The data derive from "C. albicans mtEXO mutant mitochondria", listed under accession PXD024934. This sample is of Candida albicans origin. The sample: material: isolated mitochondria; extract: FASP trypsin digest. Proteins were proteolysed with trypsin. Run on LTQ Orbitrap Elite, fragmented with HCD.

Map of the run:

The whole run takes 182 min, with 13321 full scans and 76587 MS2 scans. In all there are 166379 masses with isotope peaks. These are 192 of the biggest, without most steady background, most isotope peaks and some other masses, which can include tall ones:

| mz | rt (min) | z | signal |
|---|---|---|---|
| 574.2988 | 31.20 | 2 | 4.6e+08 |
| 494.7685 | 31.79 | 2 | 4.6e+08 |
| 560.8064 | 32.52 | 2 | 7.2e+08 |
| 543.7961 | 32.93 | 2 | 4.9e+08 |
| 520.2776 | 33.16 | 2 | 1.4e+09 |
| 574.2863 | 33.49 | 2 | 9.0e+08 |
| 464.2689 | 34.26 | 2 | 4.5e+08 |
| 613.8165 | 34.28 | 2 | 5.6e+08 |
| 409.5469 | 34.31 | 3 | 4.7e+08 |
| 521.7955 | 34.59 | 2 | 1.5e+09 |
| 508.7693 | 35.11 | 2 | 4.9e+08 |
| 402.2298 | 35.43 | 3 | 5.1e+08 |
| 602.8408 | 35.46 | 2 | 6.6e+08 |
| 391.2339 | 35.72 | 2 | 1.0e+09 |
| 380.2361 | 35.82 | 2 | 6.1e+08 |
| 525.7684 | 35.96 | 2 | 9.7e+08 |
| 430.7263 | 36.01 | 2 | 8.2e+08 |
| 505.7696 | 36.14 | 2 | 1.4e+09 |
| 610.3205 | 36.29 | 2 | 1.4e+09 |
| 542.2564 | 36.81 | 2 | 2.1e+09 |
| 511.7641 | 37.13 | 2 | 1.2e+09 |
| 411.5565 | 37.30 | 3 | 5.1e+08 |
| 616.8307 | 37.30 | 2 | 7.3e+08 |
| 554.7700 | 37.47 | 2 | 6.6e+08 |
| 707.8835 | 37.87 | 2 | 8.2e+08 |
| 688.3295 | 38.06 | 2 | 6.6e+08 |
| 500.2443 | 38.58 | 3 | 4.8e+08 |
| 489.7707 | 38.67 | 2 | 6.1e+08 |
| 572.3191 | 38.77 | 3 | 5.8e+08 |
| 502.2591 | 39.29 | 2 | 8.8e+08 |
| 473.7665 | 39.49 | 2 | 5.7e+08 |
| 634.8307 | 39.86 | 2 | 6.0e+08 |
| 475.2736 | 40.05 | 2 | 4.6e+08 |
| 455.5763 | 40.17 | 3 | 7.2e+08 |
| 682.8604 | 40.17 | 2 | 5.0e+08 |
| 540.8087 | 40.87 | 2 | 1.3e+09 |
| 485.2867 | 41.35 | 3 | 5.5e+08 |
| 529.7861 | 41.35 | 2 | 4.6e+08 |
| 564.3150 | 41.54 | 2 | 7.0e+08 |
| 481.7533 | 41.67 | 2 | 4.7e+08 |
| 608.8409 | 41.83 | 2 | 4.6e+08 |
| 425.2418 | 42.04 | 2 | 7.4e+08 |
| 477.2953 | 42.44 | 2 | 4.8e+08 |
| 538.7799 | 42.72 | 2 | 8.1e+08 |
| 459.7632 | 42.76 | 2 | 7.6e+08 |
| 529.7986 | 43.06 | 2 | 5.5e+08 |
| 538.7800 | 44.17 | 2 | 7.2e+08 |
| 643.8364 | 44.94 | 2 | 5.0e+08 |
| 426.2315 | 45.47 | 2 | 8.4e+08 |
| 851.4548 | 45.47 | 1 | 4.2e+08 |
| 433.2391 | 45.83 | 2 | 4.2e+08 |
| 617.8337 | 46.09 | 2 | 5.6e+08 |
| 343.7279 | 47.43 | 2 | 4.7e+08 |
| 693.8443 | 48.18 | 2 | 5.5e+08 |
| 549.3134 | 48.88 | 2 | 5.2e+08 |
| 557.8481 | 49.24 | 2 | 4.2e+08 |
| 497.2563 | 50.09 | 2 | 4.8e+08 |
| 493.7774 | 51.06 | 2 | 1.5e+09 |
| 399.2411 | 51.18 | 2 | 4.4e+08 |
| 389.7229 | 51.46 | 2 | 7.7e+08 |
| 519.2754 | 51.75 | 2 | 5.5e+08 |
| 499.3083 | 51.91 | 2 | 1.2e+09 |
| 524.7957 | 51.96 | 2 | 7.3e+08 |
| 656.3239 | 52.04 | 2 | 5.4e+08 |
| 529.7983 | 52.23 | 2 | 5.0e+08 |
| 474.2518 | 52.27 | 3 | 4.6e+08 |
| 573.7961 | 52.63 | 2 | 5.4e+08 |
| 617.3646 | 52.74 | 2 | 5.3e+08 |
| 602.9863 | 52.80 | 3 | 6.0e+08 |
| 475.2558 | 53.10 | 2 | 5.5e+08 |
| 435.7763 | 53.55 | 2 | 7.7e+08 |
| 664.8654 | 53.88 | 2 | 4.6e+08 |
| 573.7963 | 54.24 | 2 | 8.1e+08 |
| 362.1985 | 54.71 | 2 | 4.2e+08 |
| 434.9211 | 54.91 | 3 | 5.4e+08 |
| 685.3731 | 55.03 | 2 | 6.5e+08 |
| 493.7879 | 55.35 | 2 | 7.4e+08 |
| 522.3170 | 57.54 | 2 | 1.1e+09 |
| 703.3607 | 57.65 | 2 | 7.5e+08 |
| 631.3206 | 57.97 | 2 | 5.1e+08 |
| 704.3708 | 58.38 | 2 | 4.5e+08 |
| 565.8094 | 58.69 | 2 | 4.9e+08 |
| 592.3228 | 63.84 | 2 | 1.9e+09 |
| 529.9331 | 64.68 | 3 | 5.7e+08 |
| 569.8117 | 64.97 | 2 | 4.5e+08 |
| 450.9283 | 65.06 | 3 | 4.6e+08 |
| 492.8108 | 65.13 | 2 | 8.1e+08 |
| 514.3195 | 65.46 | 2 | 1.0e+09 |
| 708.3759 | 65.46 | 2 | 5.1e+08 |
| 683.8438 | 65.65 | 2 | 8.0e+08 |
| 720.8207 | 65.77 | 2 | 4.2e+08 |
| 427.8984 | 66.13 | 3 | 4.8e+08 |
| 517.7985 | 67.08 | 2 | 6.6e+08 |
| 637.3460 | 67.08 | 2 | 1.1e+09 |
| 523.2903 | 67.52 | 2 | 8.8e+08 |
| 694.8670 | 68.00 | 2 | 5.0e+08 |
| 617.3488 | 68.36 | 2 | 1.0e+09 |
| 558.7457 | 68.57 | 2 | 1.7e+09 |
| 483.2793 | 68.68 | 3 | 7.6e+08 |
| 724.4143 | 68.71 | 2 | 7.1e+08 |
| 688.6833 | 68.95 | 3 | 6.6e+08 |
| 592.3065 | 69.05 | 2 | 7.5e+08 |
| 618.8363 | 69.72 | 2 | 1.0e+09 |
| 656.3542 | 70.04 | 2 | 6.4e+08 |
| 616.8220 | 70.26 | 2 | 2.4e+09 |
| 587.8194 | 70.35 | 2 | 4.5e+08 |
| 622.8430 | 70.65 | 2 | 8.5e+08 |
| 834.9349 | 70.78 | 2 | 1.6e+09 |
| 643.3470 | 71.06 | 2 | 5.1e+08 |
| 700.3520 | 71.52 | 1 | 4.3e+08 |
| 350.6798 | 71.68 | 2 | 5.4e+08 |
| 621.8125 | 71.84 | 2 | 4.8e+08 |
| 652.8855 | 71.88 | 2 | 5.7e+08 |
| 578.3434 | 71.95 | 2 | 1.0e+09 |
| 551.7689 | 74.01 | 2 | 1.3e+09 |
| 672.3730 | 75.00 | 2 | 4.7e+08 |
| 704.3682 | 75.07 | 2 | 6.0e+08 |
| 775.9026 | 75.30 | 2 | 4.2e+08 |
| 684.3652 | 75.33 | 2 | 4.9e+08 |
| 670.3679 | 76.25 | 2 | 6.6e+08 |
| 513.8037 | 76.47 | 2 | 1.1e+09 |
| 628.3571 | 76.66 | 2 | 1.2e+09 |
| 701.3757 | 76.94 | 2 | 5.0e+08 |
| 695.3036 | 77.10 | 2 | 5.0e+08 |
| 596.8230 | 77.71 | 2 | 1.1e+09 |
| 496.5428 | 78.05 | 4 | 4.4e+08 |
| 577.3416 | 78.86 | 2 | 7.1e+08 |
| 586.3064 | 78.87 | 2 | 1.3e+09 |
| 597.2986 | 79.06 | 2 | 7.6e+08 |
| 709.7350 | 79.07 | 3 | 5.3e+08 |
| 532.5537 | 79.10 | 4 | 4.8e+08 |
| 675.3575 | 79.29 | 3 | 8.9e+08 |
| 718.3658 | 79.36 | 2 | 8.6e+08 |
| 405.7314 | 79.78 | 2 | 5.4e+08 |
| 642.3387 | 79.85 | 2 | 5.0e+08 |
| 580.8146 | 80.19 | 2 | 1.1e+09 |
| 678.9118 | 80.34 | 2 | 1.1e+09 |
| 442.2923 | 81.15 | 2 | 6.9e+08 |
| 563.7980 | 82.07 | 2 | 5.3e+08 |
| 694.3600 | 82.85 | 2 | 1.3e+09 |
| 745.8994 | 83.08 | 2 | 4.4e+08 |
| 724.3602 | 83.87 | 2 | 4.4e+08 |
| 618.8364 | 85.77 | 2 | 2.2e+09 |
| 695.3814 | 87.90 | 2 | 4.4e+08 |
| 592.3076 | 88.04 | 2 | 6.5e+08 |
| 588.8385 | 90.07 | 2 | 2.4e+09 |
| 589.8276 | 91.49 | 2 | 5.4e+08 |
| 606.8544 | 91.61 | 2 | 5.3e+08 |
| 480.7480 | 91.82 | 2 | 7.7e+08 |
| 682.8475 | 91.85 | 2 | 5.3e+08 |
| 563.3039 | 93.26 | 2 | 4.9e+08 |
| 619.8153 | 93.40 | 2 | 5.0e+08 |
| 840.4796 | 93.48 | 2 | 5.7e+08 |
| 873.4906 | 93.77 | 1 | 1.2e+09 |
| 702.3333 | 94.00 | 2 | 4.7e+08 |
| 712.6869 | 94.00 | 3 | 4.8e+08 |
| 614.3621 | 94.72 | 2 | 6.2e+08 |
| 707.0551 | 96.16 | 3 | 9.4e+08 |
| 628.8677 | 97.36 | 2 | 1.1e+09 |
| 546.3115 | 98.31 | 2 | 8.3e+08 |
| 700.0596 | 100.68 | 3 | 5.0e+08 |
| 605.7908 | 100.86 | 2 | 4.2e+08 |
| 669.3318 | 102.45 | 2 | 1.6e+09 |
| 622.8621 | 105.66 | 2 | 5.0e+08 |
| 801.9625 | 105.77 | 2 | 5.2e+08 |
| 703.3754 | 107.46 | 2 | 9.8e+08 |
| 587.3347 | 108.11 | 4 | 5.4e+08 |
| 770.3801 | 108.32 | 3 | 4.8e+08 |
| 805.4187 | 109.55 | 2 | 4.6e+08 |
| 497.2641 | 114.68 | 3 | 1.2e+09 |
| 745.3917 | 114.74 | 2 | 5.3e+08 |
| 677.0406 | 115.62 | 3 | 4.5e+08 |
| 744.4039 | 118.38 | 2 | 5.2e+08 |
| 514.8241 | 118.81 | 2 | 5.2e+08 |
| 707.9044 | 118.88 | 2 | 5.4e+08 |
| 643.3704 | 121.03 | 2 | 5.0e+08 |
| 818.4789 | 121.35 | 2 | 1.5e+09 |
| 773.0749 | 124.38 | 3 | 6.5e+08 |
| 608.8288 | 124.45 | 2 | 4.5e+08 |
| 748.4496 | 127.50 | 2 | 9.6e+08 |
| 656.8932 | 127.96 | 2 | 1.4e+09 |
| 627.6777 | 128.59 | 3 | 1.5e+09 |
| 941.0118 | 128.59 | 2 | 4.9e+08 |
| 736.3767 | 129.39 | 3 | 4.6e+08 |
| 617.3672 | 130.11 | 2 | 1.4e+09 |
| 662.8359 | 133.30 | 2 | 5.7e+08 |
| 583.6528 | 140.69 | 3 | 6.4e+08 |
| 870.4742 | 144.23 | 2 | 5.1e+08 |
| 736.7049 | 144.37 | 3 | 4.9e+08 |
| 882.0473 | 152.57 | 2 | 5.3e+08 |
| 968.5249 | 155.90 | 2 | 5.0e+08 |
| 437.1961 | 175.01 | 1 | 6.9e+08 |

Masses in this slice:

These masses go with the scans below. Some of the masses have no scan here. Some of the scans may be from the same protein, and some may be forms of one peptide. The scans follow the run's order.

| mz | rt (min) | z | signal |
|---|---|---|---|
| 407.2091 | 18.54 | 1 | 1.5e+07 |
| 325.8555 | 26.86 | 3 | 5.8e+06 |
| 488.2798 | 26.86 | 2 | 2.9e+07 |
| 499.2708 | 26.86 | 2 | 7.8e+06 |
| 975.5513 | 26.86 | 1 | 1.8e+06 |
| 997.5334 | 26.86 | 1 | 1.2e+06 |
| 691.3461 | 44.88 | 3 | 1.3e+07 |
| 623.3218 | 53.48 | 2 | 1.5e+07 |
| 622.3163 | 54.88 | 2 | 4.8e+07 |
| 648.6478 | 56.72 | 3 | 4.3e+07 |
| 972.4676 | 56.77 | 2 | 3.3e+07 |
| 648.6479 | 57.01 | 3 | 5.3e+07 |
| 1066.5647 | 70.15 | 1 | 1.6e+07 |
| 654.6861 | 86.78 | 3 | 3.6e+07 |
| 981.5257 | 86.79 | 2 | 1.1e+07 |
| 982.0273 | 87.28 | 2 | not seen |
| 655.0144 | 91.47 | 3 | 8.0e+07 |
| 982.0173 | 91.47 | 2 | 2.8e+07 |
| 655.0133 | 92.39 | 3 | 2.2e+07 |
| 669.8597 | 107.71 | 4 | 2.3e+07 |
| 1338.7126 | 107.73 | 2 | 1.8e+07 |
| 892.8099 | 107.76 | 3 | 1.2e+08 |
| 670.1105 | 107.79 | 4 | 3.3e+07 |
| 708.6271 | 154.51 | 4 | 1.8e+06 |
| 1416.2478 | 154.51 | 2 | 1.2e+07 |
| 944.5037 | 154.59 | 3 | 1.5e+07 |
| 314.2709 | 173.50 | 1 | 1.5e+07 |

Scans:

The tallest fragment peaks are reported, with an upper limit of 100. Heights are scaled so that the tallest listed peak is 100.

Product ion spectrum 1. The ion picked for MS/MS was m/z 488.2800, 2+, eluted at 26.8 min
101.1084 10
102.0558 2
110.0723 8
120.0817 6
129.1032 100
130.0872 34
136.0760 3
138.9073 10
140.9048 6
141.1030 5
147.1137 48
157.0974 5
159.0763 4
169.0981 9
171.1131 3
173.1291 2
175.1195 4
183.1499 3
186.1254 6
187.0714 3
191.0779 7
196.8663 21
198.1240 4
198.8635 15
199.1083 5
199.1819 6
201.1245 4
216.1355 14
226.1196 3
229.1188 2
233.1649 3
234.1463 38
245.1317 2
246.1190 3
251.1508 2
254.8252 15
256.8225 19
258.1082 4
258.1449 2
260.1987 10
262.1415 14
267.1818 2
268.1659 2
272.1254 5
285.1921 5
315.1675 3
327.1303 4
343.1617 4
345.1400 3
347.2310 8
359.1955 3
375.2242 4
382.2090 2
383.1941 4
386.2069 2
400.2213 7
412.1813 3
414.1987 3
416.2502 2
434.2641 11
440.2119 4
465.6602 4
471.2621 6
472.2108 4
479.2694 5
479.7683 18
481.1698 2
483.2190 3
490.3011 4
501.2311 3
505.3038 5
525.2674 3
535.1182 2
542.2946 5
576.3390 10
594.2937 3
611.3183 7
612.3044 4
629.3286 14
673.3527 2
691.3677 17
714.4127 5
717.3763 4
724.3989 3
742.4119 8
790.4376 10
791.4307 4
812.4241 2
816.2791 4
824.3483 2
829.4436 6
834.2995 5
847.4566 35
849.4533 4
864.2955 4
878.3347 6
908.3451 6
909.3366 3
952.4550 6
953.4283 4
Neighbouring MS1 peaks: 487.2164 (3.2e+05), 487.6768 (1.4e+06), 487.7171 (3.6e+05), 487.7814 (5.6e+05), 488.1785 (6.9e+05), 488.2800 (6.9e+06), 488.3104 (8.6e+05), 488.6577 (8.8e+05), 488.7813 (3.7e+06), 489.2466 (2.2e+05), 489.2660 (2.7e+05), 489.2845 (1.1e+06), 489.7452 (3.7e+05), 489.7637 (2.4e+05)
Annotation: a1+ 101.1084 | y1-H2O+ 129.1032 | y1-NH3+ 130.0872 | y1+ 147.1137 | internal GV 157.0974 | internal AS 159.0763 | b2-NH3+ 169.0981 | internal SL-CO 173.1291 | b2+ 186.1254 | internal DA 187.0714 | internal SL 201.1245 | y2-H2O+ 216.1355 | y2+ 234.1463 | internal DAA 258.1082 | b3-H2O+ 267.1818 | b3-NH3+ 268.1659 | internal GVD 272.1254 | b3+ 285.1921 | b7++ 315.1675 | internal GVDA 343.1617 | internal DAAS 345.1400 | y3+ 347.2310 | internal ASLS 359.1955 | b4-H2O+ 382.2090 | b4-NH3+ 383.1941 | b4+ 400.2213 | y4-H2O+ 416.2502 | y4+ 434.2641 | b5+ 471.2621 | precursor-H2O++ 479.2694 | precursor-NH3++ 479.7683 | y5+ 505.3038 | b6-NH3+ 525.2674 | b6+ 542.2946 | y6+ 576.3390 | b7-H2O+ 611.3183 | b7-NH3+ 612.3044 | b7+ 629.3286 | y7-H2O+ 673.3527 | y7+ 691.3677 | b8-H2O+ 724.3989 | b8+ 742.4119 | y8+ 790.4376 | b9-NH3+ 812.4241 | b9+ 829.4436 | y9+ 847.4566
Candidates:
1. KGVDAASLSK 99%

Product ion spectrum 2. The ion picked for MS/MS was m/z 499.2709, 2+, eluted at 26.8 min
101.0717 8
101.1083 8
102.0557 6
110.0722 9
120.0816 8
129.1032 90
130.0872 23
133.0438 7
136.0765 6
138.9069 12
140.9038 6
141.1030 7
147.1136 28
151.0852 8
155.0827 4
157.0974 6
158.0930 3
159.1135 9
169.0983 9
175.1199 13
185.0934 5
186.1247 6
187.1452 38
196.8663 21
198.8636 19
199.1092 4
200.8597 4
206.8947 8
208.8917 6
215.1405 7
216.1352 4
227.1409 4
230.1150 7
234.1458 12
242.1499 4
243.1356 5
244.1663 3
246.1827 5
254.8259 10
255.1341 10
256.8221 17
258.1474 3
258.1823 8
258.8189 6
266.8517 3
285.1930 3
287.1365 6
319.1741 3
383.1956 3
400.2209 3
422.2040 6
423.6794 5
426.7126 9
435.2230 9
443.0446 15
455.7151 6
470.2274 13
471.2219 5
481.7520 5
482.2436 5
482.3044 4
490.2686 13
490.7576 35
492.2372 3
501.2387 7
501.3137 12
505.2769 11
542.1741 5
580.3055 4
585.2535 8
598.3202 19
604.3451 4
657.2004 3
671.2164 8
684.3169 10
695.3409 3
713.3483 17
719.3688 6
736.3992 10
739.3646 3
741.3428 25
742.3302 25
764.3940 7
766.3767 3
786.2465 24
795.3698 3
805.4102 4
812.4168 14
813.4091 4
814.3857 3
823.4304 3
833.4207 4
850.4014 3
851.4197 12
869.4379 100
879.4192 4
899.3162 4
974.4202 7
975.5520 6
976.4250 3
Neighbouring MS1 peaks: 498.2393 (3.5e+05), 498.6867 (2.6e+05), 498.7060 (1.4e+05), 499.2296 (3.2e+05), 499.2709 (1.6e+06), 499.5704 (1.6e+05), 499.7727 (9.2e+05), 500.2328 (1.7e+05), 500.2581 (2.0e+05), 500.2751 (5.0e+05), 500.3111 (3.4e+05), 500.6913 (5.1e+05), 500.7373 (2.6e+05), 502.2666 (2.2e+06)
Against scan 1, the neutral mass is about 21.98 Da heavier. Shared peaks include that scan's b2+, b3+, y1+ and y2+. Moved by the same mass: that scan's b4+ to 422.2040, b8+ to 764.3940, b9+ to 851.4197, y7+ to 713.3483, y8+ to 812.4168.
Annotation: a1+ 101.1083 | y1-H2O+ 129.1032 | y1-NH3+ 130.0872 | y1+ 147.1136 | b2-NH3+ 169.0983 | b2+ 186.1247 | y2-H2O+ 216.1352 | internal AAS 230.1150 | y2+ 234.1458 | b3+ 285.1930 | b4+ 422.2040 | y9-NH3++ 426.7126 | y9++ 435.2230 | precursor-H2O++ 490.2686 | precursor-NH3++ 490.7576 | y7-H2O+ 695.3409 | y7+ 713.3483 | a8+ 736.3992 | b8+ 764.3940 | y8+ 812.4168 | a9+ 823.4304 | b9-H2O+ 833.4207 | b9+ 851.4197 | y9+ 869.4379
Candidates:
1. KGVDAASLSK with a sodium ion in place of a proton (+21.982 Da); the site is not settled 90%

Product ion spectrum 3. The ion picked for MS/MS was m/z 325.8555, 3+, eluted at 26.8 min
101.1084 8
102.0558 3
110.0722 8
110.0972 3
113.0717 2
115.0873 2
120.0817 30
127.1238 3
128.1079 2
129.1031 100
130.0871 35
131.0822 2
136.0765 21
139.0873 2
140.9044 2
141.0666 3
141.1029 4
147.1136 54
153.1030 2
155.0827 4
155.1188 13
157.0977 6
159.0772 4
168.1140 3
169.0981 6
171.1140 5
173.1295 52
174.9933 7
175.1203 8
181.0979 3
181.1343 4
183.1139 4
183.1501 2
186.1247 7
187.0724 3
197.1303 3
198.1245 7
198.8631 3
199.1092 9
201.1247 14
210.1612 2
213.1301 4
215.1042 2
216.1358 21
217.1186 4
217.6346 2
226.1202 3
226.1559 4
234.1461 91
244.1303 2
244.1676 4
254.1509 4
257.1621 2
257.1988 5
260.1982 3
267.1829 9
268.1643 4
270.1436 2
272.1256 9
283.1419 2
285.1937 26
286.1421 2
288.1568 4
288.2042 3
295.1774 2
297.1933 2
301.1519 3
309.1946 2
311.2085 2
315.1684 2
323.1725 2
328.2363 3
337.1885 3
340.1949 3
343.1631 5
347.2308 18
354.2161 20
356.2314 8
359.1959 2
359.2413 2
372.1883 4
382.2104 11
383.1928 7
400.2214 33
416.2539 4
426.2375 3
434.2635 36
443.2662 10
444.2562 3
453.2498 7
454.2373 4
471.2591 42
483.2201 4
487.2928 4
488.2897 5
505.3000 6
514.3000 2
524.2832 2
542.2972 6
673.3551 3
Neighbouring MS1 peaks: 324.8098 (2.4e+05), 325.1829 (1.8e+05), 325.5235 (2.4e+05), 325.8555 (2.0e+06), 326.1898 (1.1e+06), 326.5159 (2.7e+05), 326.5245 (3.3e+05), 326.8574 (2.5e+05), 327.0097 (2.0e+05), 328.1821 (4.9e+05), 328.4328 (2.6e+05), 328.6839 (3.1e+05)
Same neutral mass as scan 1, in a different charge state and at about the same time. Shared peaks include scan 1's b5+, b6+, b7++, y1+, y2+, y3+, y4+ and y5+.
Annotation: a1+ 101.1084 | y1-H2O+ 129.1031 | y1-NH3+ 130.0871 | internal AS-CO 131.0822 | internal AS-H2O 141.0666 | y1+ 147.1136 | internal GV 157.0977 | internal AS 159.0772 | b2-H2O+ 168.1140 | b2-NH3+ 169.0981 | internal SL-CO 173.1295 | internal SL-H2O 183.1139 | b2+ 186.1247 | internal DA 187.0724 | internal SL 201.1247 | internal VD 215.1042 | y2-H2O+ 216.1358 | y2-NH3+ 217.1186 | y4++ 217.6346 | y2+ 234.1461 | a3+ 257.1988 | b3-H2O+ 267.1829 | b3-NH3+ 268.1643 | internal GVD 272.1256 | b3+ 285.1937 | internal VDA 286.1421 | internal SLS 288.1568 | b7++ 315.1684 | internal GVDA 343.1631 | y3+ 347.2308 | internal ASLS 359.1959 | b4-H2O+ 382.2104 | b4-NH3+ 383.1928 | b4+ 400.2214 | y4-H2O+ 416.2539 | y4+ 434.2635 | a5+ 443.2662 | b5-H2O+ 453.2498 | b5+ 471.2591 | y5-H2O+ 487.2928 | y5+ 505.3000 | a6+ 514.3000 | b6-H2O+ 524.2832 | b6+ 542.2972 | y7-H2O+ 673.3551
Candidates:
1. KGVDAASLSK 99%

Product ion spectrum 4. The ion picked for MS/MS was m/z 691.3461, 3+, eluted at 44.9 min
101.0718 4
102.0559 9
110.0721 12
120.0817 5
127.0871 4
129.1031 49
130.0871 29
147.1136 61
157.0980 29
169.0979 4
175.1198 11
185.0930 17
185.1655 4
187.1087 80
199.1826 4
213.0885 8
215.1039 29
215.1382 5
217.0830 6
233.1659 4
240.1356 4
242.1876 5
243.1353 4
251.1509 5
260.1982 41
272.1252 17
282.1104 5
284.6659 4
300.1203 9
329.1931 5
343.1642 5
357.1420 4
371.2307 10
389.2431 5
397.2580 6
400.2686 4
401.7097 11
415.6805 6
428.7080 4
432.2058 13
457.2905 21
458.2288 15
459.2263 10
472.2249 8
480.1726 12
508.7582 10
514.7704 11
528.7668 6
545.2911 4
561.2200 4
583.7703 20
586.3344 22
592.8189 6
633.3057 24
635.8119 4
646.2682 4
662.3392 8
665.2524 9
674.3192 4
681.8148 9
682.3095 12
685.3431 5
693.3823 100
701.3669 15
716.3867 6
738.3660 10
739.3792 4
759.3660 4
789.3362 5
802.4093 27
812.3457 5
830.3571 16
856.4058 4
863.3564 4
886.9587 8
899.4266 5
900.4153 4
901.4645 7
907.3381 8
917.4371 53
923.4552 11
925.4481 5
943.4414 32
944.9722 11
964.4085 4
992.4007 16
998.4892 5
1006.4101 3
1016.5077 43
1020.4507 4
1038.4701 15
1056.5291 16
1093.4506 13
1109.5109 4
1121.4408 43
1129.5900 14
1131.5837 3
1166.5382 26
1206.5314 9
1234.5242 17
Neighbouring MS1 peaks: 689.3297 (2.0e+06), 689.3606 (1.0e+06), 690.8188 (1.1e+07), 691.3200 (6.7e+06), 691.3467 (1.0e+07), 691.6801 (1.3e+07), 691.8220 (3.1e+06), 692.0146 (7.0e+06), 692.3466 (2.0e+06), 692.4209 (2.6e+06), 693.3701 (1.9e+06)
Annotation: E immonium 102.0559 | y1-H2O+ 129.1031 | y1-NH3+ 130.0871 | y1+ 147.1136 | a2+ 157.0980 | b2+ 185.0930 | a3+ 272.1252 | b3-H2O+ 282.1104 | y5-H2O++ 284.6659 | b3+ 300.1203 | b4+ 357.1420 | internal KEI 371.2307 | y3+ 400.2686 | y7++ 401.7097 | b8++ 415.6805 | y4+ 457.2905 | y8++ 459.2263 | b9++ 472.2249 | y9++ 508.7582 | b10++ 528.7668 | y5+ 586.3344 | b12++ 635.8119 | y18+++ 662.3392 | precursor-H2O+++ 685.3431 | y6+ 701.3669 | y7+ 802.4093 | b8-H2O+ 812.3457 | b8+ 830.3571 | y16++ 886.9587 | y8-H2O+ 899.4266 | y8-NH3+ 900.4153 | y8+ 917.4371 | b9+ 943.4414 | y9-H2O+ 998.4892 | y9+ 1016.5077 | b10+ 1056.5291 | y10+ 1129.5900
Candidates:
1. SPDGSEKEIIVDTDEGPRK 99%

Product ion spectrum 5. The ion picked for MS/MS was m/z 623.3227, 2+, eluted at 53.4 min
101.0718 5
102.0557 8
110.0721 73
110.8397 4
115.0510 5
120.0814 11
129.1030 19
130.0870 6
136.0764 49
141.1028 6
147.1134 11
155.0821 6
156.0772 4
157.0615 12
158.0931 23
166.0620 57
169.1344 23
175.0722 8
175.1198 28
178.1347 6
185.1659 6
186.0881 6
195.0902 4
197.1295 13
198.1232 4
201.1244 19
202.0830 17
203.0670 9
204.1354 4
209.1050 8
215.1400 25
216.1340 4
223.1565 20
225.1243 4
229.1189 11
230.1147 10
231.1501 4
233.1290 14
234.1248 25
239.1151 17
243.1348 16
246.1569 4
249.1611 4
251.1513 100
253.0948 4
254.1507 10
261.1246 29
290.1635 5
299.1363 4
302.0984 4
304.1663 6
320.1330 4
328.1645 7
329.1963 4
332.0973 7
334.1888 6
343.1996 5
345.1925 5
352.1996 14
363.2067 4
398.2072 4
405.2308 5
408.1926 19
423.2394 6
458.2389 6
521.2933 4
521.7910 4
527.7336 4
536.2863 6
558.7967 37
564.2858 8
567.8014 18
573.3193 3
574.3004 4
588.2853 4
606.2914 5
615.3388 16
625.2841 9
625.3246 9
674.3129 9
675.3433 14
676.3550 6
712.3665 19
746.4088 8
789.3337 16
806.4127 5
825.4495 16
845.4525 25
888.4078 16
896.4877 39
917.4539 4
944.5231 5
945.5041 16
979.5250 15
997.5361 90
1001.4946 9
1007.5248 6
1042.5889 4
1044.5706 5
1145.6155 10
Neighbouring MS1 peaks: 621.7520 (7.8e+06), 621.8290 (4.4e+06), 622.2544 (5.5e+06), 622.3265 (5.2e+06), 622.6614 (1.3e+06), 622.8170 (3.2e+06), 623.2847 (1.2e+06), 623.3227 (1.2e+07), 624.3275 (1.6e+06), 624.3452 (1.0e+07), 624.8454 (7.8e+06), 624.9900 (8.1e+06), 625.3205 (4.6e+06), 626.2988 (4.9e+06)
Annotation: a1+ 102.0557 | y1-NH3+ 158.0931 | y1+ 175.1198 | a2+ 215.1400 | b2-H2O+ 225.1243 | b2+ 243.1348 | y3+ 329.1963 | y4+ 458.2389 | y6+ 674.3129 | y7+ 789.3337 | y8+ 888.4078 | y9+ 1001.4946
Candidates:
1. EIIVDTDEGPR via the M+2 peak 80%

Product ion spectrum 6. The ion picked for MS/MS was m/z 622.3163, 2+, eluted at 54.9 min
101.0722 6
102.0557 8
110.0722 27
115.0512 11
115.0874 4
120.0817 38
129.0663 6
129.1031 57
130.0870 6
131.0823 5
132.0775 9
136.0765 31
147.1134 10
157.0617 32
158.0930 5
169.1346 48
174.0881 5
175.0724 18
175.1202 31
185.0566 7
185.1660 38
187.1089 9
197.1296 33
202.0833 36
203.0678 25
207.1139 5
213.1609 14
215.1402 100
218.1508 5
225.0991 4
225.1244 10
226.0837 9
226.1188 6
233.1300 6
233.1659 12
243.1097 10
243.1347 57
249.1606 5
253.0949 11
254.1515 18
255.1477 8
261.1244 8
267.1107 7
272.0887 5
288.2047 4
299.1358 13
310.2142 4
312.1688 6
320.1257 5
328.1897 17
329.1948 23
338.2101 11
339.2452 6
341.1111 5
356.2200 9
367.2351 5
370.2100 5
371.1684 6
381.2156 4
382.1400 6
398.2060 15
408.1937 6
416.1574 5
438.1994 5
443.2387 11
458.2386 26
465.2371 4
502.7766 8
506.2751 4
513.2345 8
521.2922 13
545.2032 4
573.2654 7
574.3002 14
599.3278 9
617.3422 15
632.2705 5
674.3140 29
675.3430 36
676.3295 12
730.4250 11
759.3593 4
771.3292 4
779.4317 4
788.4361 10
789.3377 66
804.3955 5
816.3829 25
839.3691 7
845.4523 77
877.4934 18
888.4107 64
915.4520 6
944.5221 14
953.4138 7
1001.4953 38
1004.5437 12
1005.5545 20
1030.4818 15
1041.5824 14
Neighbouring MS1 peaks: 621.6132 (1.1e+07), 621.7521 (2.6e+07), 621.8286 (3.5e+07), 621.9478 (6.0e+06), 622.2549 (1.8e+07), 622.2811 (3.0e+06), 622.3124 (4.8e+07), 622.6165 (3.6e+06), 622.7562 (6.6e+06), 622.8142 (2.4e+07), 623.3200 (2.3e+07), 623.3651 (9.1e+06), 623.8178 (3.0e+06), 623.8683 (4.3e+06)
Annotation: a1+ 102.0557 | y1-NH3+ 158.0930 | y1+ 175.1202 | a2+ 215.1402 | b2-H2O+ 225.1244 | b2+ 243.1347 | y2-NH3+ 255.1477 | y3-NH3+ 312.1688 | y3+ 329.1948 | b3-H2O+ 338.2101 | b3+ 356.2200 | y4+ 458.2386 | y5+ 573.2654 | y6+ 674.3140 | y7-H2O+ 771.3292 | y7+ 789.3377 | y8+ 888.4107 | y9+ 1001.4953
Candidates:
1. EIIVDTDEGPR 99%
Likely co-fragmented peptide: VLDVGC(+57.02)GVGGPGR (2+, m/z 621.82): b2+ 213.1609 | b3+ 328.1897 | y5+ 443.2387 | y7+ 599.3278 | y8+ 759.3593 | y9+ 816.3829 | y10+ 915.4520 | y11+ 1030.4818

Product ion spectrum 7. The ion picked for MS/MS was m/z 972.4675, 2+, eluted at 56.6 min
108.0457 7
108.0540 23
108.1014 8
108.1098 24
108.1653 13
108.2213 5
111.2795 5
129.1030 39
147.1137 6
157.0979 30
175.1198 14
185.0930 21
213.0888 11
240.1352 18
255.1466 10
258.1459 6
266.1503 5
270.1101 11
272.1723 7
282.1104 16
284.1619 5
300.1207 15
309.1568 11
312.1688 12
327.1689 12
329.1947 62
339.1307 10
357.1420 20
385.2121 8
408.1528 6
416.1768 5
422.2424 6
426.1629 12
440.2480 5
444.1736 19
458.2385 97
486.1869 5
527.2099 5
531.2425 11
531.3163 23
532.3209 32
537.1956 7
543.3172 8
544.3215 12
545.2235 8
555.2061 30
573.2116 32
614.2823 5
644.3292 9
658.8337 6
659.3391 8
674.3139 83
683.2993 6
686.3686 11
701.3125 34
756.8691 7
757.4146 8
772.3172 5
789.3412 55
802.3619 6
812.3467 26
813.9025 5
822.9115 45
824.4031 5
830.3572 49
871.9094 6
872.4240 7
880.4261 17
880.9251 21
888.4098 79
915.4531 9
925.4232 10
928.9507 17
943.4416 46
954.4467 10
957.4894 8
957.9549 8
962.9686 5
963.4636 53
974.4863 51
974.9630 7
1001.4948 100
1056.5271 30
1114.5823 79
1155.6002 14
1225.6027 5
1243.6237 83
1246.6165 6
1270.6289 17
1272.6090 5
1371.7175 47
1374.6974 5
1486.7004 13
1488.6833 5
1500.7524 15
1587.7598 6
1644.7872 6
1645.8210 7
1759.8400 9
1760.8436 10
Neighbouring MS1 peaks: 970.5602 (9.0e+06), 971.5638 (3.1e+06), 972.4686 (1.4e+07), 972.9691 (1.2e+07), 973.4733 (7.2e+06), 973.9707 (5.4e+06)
Relative to scan 4, this peptide measures about 128.10 Da lighter. Recurring here: scan 4's b2+, b3+, b4+, b8+, b9+ and b10+. Shifted by that mass: scan 4's y3+ to 272.1723 (y2+ here), y4+ to 329.1947 (y3+ here), y5+ to 458.2385 (y4+ here), y7+ to 674.3139 (y6+ here), y8+ to 789.3412 (y7+ here).
Annotation: a2+ 157.0979 | y1+ 175.1198 | b2+ 185.0930 | internal PD 213.0888 | internal EK-H2O 240.1352 | y2-NH3+ 255.1466 | internal EK 258.1459 | internal PDG 270.1101 | y2+ 272.1723 | b3-H2O+ 282.1104 | b3+ 300.1207 | y3-NH3+ 312.1688 | y3+ 329.1947 | b4-H2O+ 339.1307 | b4+ 357.1420 | a5+ 416.1768 | b5-H2O+ 426.1629 | b5+ 444.1736 | y4+ 458.2385 | internal PDGSE 486.1869 | b6-H2O+ 555.2061 | internal PDGSEK 614.2823 | y6+ 674.3139 | b7-H2O+ 683.2993 | y12++ 686.3686 | b7+ 701.3125 | y7-NH3+ 772.3172 | y7+ 789.3412 | a8+ 802.3619 | b8-H2O+ 812.3467 | y15-H2O++ 813.9025 | y15++ 822.9115 | b8+ 830.3572 | y16-NH3++ 871.9094 | y16++ 880.4261 | y16++ isotope 880.9251 | y8+ 888.4098 | b9-H2O+ 925.4232 | y17++ 928.9507 | b9+ 943.4416 | precursor-H2O++ 963.4636 | y9+ 1001.4948 | b10+ 1056.5271 | y10+ 1114.5823 | b11+ 1155.6002 | y11-H2O+ 1225.6027 | y11+ 1243.6237 | b12+ 1270.6289 | y12+ 1371.7175 | b14+ 1486.7004 | y13+ 1500.7524 | y16+ 1759.8400 | y16+ isotope 1760.8436
Candidates:
1. SPDGSEKEIIVDTDEGPR 99%

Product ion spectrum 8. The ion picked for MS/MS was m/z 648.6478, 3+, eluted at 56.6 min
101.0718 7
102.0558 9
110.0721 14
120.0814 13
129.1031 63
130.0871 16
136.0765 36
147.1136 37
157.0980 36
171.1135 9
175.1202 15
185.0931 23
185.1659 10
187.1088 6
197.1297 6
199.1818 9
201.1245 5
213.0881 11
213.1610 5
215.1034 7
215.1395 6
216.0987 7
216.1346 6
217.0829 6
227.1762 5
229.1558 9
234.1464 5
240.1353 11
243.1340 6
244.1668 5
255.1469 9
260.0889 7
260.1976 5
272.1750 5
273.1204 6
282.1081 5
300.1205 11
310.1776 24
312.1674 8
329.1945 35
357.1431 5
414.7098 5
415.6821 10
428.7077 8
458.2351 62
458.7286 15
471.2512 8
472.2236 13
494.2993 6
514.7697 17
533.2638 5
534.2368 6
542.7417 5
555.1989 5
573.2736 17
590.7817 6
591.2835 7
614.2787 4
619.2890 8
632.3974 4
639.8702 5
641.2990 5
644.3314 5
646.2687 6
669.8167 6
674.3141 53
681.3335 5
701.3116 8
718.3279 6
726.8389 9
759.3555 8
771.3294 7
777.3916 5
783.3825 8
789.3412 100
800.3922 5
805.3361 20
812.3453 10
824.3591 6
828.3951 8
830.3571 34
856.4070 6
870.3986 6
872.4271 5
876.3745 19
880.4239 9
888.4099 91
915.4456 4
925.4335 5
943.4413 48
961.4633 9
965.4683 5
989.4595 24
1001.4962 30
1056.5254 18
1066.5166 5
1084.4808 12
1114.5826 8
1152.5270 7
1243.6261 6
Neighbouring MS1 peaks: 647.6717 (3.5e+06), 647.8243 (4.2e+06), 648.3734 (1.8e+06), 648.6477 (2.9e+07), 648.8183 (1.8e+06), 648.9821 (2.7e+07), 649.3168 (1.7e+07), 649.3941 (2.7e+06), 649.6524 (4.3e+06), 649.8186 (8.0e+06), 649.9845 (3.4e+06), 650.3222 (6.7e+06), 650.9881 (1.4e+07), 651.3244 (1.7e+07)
Same neutral mass as scan 7, in a different charge state and at about the same time. The peaks in common include that scan's y4+, y6+, y7+, y8+, y9+, y10+, y11+ and y16++.
Annotation: E immonium 102.0558 | a2+ 157.0980 | y1+ 175.1202 | b2+ 185.0931 | internal IV-CO 185.1659 | internal VD-CO 187.1088 | internal II-CO 199.1818 | internal PD 213.0881 | internal IV 213.1610 | internal VD 215.1034 | internal EI-CO 215.1395 | internal SE 217.0829 | internal II 227.1762 | internal EI 243.1340 | y2-NH3+ 255.1469 | internal DGS 260.0889 | y2+ 272.1750 | b3-H2O+ 282.1081 | b3+ 300.1205 | y3-NH3+ 312.1674 | y3+ 329.1945 | b4+ 357.1431 | b8++ 415.6821 | y4+ 458.2351 | b9++ 472.2236 | internal PDGSEK 614.2787 | y6+ 674.3141 | b7+ 701.3116 | y7-H2O+ 771.3294 | y7+ 789.3412 | b8-H2O+ 812.3453 | b8+ 830.3571 | y8-H2O+ 870.3986 | y16++ 880.4239 | y8+ 888.4099 | a9+ 915.4456 | b9-H2O+ 925.4335 | b9+ 943.4413 | y9+ 1001.4962 | b10+ 1056.5254 | y10+ 1114.5826 | y11+ 1243.6261
Candidates:
1. SPDGSEKEIIVDTDEGPR 99%

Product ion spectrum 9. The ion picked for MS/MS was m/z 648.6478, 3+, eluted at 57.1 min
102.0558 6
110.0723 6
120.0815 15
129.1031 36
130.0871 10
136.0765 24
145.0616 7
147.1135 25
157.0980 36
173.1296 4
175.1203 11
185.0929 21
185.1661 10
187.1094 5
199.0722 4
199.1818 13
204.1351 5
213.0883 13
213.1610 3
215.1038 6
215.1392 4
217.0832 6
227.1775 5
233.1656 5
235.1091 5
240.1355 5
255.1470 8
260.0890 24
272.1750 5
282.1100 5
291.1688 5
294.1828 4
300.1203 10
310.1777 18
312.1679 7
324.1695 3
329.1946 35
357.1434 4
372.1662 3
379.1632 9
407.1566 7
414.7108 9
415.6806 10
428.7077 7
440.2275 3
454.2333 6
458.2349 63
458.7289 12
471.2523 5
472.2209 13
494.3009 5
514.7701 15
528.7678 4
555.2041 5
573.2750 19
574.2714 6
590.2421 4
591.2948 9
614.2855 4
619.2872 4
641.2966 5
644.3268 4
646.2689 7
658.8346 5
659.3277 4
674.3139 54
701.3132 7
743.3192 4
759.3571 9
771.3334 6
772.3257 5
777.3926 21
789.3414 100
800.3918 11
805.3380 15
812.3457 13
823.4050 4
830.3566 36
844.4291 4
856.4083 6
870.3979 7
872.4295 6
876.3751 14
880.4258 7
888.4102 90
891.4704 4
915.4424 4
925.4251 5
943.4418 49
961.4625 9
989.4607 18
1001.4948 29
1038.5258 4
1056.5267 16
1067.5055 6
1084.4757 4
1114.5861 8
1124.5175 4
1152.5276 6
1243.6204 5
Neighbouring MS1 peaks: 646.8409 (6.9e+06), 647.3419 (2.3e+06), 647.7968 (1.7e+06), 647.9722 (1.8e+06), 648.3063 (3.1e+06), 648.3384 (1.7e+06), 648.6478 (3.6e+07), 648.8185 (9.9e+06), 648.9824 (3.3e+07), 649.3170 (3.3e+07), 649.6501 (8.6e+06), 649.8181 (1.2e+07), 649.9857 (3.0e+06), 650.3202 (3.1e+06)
The same precursor as scan 8. Recurring here: that scan's y4+, y6+, y7+, y8+, y9+, y10+, y11+ and y16++.
Annotation: E immonium 102.0558 | internal GS 145.0616 | a2+ 157.0980 | y1+ 175.1203 | b2+ 185.0929 | internal IV-CO 185.1661 | internal VD-CO 187.1094 | internal SE-H2O 199.0722 | internal II-CO 199.1818 | internal PD 213.0883 | internal IV 213.1610 | internal VD 215.1038 | internal SE 217.0832 | internal II 227.1775 | y2-NH3+ 255.1470 | internal DGS 260.0890 | y2+ 272.1750 | b3-H2O+ 282.1100 | b3+ 300.1203 | y3-NH3+ 312.1679 | y3+ 329.1946 | b4+ 357.1434 | b8++ 415.6806 | y4-H2O+ 440.2275 | y4+ 458.2349 | b9++ 472.2209 | b10++ 528.7678 | b6-H2O+ 555.2041 | internal PDGSEK 614.2855 | y6+ 674.3139 | b7+ 701.3132 | y7-H2O+ 771.3334 | y7+ 789.3414 | b8-H2O+ 812.3457 | b8+ 830.3566 | y8-H2O+ 870.3979 | y16++ 880.4258 | y8+ 888.4102 | a9+ 915.4424 | b9-H2O+ 925.4251 | b9+ 943.4418 | y9+ 1001.4948 | b10+ 1056.5267 | y10+ 1114.5861 | y11+ 1243.6204
Candidates:
1. SPDGSEKEIIVDTDEGPR 99%

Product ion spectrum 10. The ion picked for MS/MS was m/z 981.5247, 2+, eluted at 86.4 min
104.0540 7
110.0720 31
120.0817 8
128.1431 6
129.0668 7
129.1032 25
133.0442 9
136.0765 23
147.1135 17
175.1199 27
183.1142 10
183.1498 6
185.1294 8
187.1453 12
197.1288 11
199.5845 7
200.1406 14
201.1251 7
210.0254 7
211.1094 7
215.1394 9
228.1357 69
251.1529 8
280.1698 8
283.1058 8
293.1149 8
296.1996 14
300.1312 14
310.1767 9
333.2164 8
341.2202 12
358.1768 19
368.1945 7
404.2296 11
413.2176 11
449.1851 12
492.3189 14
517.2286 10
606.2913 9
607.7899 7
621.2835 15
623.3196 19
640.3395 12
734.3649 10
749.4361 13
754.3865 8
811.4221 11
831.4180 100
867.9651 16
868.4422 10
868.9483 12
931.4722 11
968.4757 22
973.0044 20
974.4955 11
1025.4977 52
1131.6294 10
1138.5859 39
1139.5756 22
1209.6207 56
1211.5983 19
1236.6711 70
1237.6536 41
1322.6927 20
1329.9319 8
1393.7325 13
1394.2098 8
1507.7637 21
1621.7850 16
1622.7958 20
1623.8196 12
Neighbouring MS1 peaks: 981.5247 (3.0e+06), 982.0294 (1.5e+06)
Annotation: H immonium 110.0720 | internal GA 129.0668 | C(cam) immonium 133.0442 | y1+ 175.1199 | internal AI 185.1294 | a2+ 200.1406 | b2-NH3+ 211.1094 | b2+ 228.1357 | internal NGGA 300.1312 | b3+ 341.2202 | y4+ 404.2296 | y6+ 621.2835 | b7-NH3+ 623.3196 | b7+ 640.3395 | y7+ 734.3649 | y16++ 754.3865 | y17++ 811.4221 | y8+ 831.4180 | y18++ 867.9651 | y9+ 968.4757 | precursor-NH3++ 973.0044 | y10+ 1025.4977 | b12+ 1131.6294 | y11+ 1138.5859 | y12+ 1209.6207 | y13+ 1322.6927 | y14+ 1393.7325 | y16+ 1507.7637
Candidates:
1. LNINGGAIALGHPLGC(+57.02)TGAR 99%

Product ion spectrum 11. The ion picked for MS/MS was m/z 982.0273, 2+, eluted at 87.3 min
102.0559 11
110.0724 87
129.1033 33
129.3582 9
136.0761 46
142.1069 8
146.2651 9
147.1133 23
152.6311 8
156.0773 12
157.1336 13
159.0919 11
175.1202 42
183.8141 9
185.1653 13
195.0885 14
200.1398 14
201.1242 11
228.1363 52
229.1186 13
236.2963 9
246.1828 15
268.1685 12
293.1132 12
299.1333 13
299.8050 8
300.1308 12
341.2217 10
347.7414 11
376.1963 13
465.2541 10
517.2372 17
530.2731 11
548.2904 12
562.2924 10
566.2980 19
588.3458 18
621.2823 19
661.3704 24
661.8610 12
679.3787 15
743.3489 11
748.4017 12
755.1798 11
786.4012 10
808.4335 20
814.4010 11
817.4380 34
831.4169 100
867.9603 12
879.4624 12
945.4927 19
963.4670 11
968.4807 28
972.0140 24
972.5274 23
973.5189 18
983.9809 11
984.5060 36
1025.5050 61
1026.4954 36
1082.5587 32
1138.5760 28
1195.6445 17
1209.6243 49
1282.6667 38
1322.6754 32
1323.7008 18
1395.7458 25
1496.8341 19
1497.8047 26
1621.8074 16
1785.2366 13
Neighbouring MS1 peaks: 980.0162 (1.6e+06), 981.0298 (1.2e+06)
Annotation: H immonium 110.0724 | y1+ 175.1202 | a2+ 200.1398 | b2+ 228.1363 | internal PLG 268.1685 | internal NGGA 300.1308 | b3+ 341.2217 | y6+ 621.2823 | y13++ 661.8610 | y8-NH3+ 814.4010 | y8+ 831.4169 | y18++ 867.9603 | y9+ 968.4807 | precursor-H2O++ 972.5274 | y10+ 1025.5050 | y11+ 1138.5760 | y12+ 1209.6243 | y17+ 1621.8074
Candidates:
1. LNINGGAIALGHPLGC(+57.02)TGAR via the M+1 peak 98%

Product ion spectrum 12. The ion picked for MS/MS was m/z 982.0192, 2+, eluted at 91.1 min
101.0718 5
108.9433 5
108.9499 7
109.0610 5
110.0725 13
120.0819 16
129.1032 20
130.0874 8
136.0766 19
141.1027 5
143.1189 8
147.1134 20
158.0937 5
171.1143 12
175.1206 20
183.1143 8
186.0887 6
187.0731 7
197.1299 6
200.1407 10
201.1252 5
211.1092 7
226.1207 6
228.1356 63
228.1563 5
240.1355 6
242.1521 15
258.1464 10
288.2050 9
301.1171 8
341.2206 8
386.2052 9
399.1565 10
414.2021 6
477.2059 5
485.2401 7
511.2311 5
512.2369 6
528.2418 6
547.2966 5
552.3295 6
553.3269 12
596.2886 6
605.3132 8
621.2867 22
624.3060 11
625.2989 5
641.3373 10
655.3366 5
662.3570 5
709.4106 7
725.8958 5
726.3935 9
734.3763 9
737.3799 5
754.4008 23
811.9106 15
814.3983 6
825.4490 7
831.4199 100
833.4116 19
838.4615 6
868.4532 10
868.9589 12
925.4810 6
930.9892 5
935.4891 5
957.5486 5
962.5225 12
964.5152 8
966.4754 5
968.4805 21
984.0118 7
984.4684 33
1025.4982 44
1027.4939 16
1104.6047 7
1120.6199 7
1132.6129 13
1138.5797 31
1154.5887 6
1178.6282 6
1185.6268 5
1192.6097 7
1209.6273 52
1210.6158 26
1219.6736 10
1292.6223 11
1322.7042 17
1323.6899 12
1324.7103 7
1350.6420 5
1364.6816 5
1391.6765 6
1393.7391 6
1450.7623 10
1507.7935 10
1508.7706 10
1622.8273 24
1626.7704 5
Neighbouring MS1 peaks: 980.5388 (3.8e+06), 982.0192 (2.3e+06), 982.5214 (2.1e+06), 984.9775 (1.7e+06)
Relative to scan 10, the neutral mass is about 0.99 Da heavier. Shared peaks include scan 10's y8+, y9+, y10+, y11+, y12+, y13+, y14+ and y16+. Moved by the same mass, divided by the ion's charge: scan 10's b7+ to 641.3373, b12+ to 1132.6129, y17++ to 811.9106, y18++ to 868.4532.
Annotation: H immonium 110.0725 | internal LG-CO 143.1189 | y1-NH3+ 158.0937 | internal LG 171.1143 | y1+ 175.1206 | internal GGA 186.0887 | a2+ 200.1407 | b2-NH3+ 211.1092 | b2+ 228.1356 | internal GAI 242.1521 | internal N(+0.98)GGA 301.1171 | b3+ 341.2206 | y12++ 605.3132 | y6+ 621.2867 | b7-NH3+ 624.3060 | b7+ 641.3373 | y15++ 725.8958 | y15++ isotope 726.3935 | y7+ 734.3763 | b8-NH3+ 737.3799 | b8+ 754.4008 | y17++ 811.9106 | y8-NH3+ 814.3983 | b9+ 825.4490 | y8+ 831.4199 | y18++ 868.4532 | y18++ isotope 868.9589 | y19++ 925.4810 | y9+ 968.4805 | y10+ 1025.4982 | b12+ 1132.6129 | y11+ 1138.5797 | y12-NH3+ 1192.6097 | y12+ 1209.6273 | y13+ 1322.7042 | y14+ 1393.7391 | y15+ 1450.7623 | y16+ 1507.7935 | y17+ 1622.8273
Candidates:
1. LNIN(+0.98)GGAIALGHPLGC(+57.02)TGAR 95%

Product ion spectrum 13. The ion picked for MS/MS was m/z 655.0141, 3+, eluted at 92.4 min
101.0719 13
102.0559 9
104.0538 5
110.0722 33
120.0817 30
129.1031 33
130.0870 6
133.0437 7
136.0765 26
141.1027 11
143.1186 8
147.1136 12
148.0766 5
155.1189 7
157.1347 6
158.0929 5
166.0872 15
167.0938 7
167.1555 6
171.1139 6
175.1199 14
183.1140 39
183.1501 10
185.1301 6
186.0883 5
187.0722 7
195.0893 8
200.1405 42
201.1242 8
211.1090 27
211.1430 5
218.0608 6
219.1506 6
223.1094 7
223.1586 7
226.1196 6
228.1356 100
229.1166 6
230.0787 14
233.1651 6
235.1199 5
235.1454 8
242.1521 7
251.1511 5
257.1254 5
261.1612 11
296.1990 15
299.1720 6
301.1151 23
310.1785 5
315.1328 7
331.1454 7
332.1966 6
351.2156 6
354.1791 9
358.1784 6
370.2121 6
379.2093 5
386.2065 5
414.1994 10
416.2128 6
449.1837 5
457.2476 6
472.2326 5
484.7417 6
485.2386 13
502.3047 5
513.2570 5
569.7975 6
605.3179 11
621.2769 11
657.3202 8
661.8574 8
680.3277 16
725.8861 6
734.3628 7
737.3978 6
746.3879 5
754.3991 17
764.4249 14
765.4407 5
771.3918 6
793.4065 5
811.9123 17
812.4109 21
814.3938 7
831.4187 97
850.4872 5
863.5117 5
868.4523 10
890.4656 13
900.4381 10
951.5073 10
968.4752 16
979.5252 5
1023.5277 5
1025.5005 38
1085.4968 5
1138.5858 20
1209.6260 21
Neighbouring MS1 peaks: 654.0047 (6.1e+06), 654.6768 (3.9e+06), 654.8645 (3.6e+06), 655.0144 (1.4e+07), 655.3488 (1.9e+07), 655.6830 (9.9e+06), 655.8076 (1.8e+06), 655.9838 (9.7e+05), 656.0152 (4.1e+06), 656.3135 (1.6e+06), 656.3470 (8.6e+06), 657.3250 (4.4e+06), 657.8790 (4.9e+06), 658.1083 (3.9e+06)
The same neutral mass as scan 12, in a different charge state. Recurring here: scan 12's y9+, y10+, y11+, y12+, y12++, y15++, y17++ and y18++.
Annotation: H immonium 110.0722 | C(cam) immonium 133.0437 | internal LG-CO 143.1186 | internal AI-CO 157.1347 | y1-NH3+ 158.0929 | internal GH-CO 167.0938 | internal LG 171.1139 | y1+ 175.1199 | internal PL-CO 183.1501 | internal AI 185.1301 | internal GGA 186.0883 | internal GH 195.0893 | a2+ 200.1405 | b2-NH3+ 211.1090 | internal PL 211.1430 | internal GC(+57.02) 218.0608 | b2+ 228.1356 | internal N(+0.98)GG 230.0787 | internal HP 235.1199 | internal GAI 242.1521 | internal GGAI 299.1720 | internal N(+0.98)GGA 301.1151 | internal LGC(+57.02) 331.1454 | internal ALGH 379.2093 | y8++ 416.2128 | y9++ 484.7417 | y10++ 513.2570 | y11++ 569.7975 | y12++ 605.3179 | y6+ 621.2769 | y13++ 661.8574 | y15++ 725.8861 | y7+ 734.3628 | y17++ 811.9123 | y17++ isotope 812.4109 | y8-NH3+ 814.3938 | y8+ 831.4187 | y18++ 868.4523 | y9+ 968.4752 | y10+ 1025.5005 | y11+ 1138.5858 | y12+ 1209.6260
Candidates:
1. LNIN(+0.98)GGAIALGHPLGC(+57.02)TGAR 99%

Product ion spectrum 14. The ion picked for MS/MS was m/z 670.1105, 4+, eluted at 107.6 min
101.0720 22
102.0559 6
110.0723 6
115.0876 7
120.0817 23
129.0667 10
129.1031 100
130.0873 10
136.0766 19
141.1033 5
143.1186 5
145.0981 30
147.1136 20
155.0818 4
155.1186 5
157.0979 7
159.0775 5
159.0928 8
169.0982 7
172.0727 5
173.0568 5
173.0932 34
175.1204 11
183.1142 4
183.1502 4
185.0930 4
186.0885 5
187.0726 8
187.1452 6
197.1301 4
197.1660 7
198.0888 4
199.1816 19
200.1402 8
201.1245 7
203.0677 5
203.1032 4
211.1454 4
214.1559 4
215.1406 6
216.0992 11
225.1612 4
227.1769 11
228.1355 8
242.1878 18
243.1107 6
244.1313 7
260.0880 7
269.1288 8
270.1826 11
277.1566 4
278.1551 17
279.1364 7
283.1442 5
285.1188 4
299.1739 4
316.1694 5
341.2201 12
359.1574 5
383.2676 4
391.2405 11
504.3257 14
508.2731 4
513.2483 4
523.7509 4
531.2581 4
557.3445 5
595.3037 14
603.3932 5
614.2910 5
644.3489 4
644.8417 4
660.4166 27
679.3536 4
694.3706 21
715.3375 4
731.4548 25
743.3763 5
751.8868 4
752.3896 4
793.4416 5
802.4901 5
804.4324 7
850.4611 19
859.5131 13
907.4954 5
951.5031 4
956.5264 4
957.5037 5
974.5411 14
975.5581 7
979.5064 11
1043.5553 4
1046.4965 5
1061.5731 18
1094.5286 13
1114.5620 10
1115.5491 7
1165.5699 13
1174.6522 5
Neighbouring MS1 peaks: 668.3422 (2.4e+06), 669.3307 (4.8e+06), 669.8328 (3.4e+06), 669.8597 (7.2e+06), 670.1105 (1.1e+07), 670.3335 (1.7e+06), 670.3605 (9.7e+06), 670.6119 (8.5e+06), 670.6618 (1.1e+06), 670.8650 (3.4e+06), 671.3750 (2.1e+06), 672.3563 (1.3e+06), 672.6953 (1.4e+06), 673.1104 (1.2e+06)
Annotation: Q immonium 101.0720 | F immonium 120.0817 | y1-H2O+ 129.1031 | y1-NH3+ 130.0873 | y1+ 147.1136 | b4-NH3++ 197.1301 | internal GGT-H2O 198.0888 | internal GGT 216.0992 | b2-NH3+ 225.1612 | internal AGV 228.1355 | b2+ 242.1878 | internal AGN 243.1107 | internal SDG 260.0880 | internal GVL 270.1826 | y2+ 278.1551 | b6-NH3++ 299.1739 | internal PAF 316.1694 | internal AGVL 341.2201 | internal GVLL 383.2676 | y3+ 391.2405 | y4+ 504.3257 | internal PAFGGT 531.2581 | b5+ 557.3445 | y5+ 603.3932 | b14++ 644.3489 | y6+ 660.4166 | y7+ 731.4548 | b16-NH3++ 743.3763 | b16++ 751.8868 | b16++ isotope 752.3896 | y8+ 802.4901 | y9+ 859.5131 | b10-H2O+ 956.5264 | b10-NH3+ 957.5037 | b10+ 974.5411 | y11-H2O+ 1043.5553 | y11+ 1061.5731 | y12+ 1174.6522
Candidates:
1. LKPAFGGTTTAGNASQISDGAAGVLLMK via the M+1 peak 98%

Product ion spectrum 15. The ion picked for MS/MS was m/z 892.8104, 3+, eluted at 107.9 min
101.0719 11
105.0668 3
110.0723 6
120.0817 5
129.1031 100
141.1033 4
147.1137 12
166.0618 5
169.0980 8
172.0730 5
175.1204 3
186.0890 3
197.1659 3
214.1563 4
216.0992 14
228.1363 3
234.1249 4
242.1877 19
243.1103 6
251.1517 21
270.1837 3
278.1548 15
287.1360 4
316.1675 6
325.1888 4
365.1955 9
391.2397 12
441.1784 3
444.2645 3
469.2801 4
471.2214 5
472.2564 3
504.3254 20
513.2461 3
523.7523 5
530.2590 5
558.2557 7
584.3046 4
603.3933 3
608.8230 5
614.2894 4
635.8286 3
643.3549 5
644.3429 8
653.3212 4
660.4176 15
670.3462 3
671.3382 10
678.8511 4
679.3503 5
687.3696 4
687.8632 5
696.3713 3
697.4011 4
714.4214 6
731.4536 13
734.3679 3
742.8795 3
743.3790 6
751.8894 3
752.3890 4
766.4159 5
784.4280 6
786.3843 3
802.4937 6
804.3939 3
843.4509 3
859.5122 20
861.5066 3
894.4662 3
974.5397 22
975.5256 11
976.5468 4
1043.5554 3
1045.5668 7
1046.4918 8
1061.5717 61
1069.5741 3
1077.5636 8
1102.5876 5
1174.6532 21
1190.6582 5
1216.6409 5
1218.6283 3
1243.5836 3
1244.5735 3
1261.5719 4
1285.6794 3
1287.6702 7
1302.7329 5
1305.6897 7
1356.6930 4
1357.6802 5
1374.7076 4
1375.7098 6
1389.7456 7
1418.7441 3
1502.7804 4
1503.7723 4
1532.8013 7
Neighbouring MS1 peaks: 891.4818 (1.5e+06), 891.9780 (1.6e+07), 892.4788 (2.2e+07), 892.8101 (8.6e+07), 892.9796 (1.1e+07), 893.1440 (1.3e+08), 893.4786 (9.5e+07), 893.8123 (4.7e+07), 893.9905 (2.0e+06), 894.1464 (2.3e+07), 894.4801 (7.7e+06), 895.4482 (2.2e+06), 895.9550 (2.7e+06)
Annotation: Q immonium 101.0719 | F immonium 120.0817 | y1-H2O+ 129.1031 | internal PA-CO 141.1033 | y1+ 147.1137 | internal PA 169.0980 | internal GN 172.0730 | internal NA 186.0890 | internal SQ 216.0992 | internal AGV 228.1363 | b2+ 242.1877 | internal AGN 243.1103 | internal GVL 270.1837 | y2+ 278.1548 | internal ASQ 287.1360 | internal PAF 316.1675 | y3+ 391.2397 | internal KPAF 444.2645 | y4+ 504.3254 | y5+ 603.3933 | b13++ 608.8230 | b14-NH3++ 635.8286 | y13-NH3++ 643.3549 | b14++ 644.3429 | y6+ 660.4176 | b15-H2O++ 678.8511 | b15-NH3++ 679.3503 | b15++ 687.8632 | y7-NH3+ 714.4214 | y7+ 731.4536 | b16-H2O++ 742.8795 | b16-NH3++ 743.3790 | b16++ 751.8894 | b16++ isotope 752.3890 | y8+ 802.4937 | y9+ 859.5122 | b10+ 974.5397 | y11-H2O+ 1043.5554 | b11+ 1045.5668 | y11+ 1061.5717 | b12+ 1102.5876 | y12+ 1174.6532 | b13+ 1216.6409 | y13-NH3+ 1285.6794 | b14+ 1287.6702 | b15-H2O+ 1356.6930 | b15-NH3+ 1357.6802 | b15+ 1374.7076 | b15+ isotope 1375.7098 | y14+ 1389.7456 | b16+ 1502.7804 | b16+ isotope 1503.7723
Candidates:
1. LKPAFGGTTTAGNASQISDGAAGVLLMK 99%

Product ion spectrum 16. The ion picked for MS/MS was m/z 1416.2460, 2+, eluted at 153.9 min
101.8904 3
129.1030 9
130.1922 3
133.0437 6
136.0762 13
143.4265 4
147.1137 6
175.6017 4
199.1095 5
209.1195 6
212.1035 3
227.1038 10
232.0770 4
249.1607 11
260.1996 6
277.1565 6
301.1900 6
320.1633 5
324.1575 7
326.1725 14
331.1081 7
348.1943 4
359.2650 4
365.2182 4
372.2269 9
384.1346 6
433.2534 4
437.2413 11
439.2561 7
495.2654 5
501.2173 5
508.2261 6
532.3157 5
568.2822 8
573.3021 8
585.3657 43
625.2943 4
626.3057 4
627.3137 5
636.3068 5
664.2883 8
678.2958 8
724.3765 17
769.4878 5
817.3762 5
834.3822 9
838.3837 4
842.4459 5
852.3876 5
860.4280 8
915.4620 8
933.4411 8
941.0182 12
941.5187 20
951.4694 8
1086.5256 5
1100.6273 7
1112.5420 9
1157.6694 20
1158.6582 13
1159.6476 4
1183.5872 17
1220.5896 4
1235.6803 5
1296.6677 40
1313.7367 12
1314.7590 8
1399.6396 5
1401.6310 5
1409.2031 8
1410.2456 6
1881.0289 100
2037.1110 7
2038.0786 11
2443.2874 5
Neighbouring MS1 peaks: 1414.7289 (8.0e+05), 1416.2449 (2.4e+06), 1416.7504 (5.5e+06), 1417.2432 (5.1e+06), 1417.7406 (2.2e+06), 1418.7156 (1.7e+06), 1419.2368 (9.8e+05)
Annotation: y1-H2O+ 129.1030 | C(cam) immonium 133.0437 | Y immonium 136.0762 | y1+ 147.1137 | internal PE-CO 199.1095 | internal PE 227.1038 | internal AC(+57.02) 232.0770 | a2+ 249.1607 | y2+ 260.1996 | b2+ 277.1565 | internal PPE 324.1575 | internal PEV 326.1725 | b3+ 348.1943 | y3+ 359.2650 | internal PPEI 437.2413 | internal IPEV 439.2561 | b4+ 508.2261 | internal PPEIM 568.2822 | y5+ 585.3657 | b6-H2O+ 678.2958 | y7+ 769.4878 | b8-H2O+ 834.3822 | b8+ 852.3876 | b9-H2O+ 933.4411 | y18++ 941.0182 | y18++ isotope 941.5187 | b9+ 951.4694 | y10+ 1100.6273 | y11+ 1157.6694 | y13+ 1313.7367 | y18+ 1881.0289 | y20+ 2037.1110
Candidates:
1. YIAC(+57.02)STVGVPPEIMGVGPAYAIPEVLK 99%

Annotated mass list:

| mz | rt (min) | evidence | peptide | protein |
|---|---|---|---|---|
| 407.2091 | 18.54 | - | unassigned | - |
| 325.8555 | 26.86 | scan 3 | KGVDAASLSK | POT1 |
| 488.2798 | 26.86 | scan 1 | KGVDAASLSK | POT1 |
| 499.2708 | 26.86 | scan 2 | KGVDAASLSK plus a sodium ion in place of a proton (+21.982 Da), site not determined | POT1 |
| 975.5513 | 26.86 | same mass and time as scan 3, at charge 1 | KGVDAASLSK | POT1 |
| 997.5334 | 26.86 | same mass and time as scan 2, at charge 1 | KGVDAASLSK and a sodium ion in place of a proton (+21.982 Da), position not fixed by the fragments | POT1 |
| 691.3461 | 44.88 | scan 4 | SPDGSEKEIIVDTDEGPRK | POT1 |
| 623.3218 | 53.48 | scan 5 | EIIVDTDEGPR via the M+2 peak (uncertain) | POT1, if the peptide is right |
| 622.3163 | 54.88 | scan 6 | EIIVDTDEGPR | POT1 |
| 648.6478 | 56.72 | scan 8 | SPDGSEKEIIVDTDEGPR | POT1 |
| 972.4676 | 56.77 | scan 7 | SPDGSEKEIIVDTDEGPR | POT1 |
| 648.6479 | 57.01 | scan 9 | SPDGSEKEIIVDTDEGPR | POT1 |
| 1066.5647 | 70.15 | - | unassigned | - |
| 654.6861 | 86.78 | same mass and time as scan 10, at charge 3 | LNINGGAIALGHPLGC(+57.02)TGAR | POT1 |
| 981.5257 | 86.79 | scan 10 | LNINGGAIALGHPLGC(+57.02)TGAR | POT1 |
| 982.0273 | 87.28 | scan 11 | LNINGGAIALGHPLGC(+57.02)TGAR via the M+1 peak | POT1 |
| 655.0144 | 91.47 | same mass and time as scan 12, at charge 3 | LNIN(+0.98)GGAIALGHPLGC(+57.02)TGAR | POT1 |
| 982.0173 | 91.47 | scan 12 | LNIN(+0.98)GGAIALGHPLGC(+57.02)TGAR | POT1 |
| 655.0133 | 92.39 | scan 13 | LNIN(+0.98)GGAIALGHPLGC(+57.02)TGAR | POT1 |
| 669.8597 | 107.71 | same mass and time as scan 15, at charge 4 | LKPAFGGTTTAGNASQISDGAAGVLLMK | POT1 |
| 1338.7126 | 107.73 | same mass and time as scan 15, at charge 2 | LKPAFGGTTTAGNASQISDGAAGVLLMK | POT1 |
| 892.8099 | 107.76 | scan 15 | LKPAFGGTTTAGNASQISDGAAGVLLMK | POT1 |
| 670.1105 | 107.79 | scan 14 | LKPAFGGTTTAGNASQISDGAAGVLLMK via the M+1 peak | POT1 |
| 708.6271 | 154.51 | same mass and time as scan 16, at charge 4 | YIAC(+57.02)STVGVPPEIMGVGPAYAIPEVLK | POT1 |
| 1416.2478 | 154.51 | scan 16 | YIAC(+57.02)STVGVPPEIMGVGPAYAIPEVLK | POT1 |
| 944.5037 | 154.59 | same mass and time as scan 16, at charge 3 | YIAC(+57.02)STVGVPPEIMGVGPAYAIPEVLK | POT1 |
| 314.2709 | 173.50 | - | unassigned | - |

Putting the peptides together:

- Scans 1, 2, 3, 4, 6, 7, 8, 9, 10, 11, 12, 13, 14, 15 and 16: 7 peptides of acetyl-CoA C-acyltransferase (POT1, A0A1D8PRL6). These scans cover residues 223-278, 293-319 and 355-374 of its 408 residues. Scan 5 may belong here too.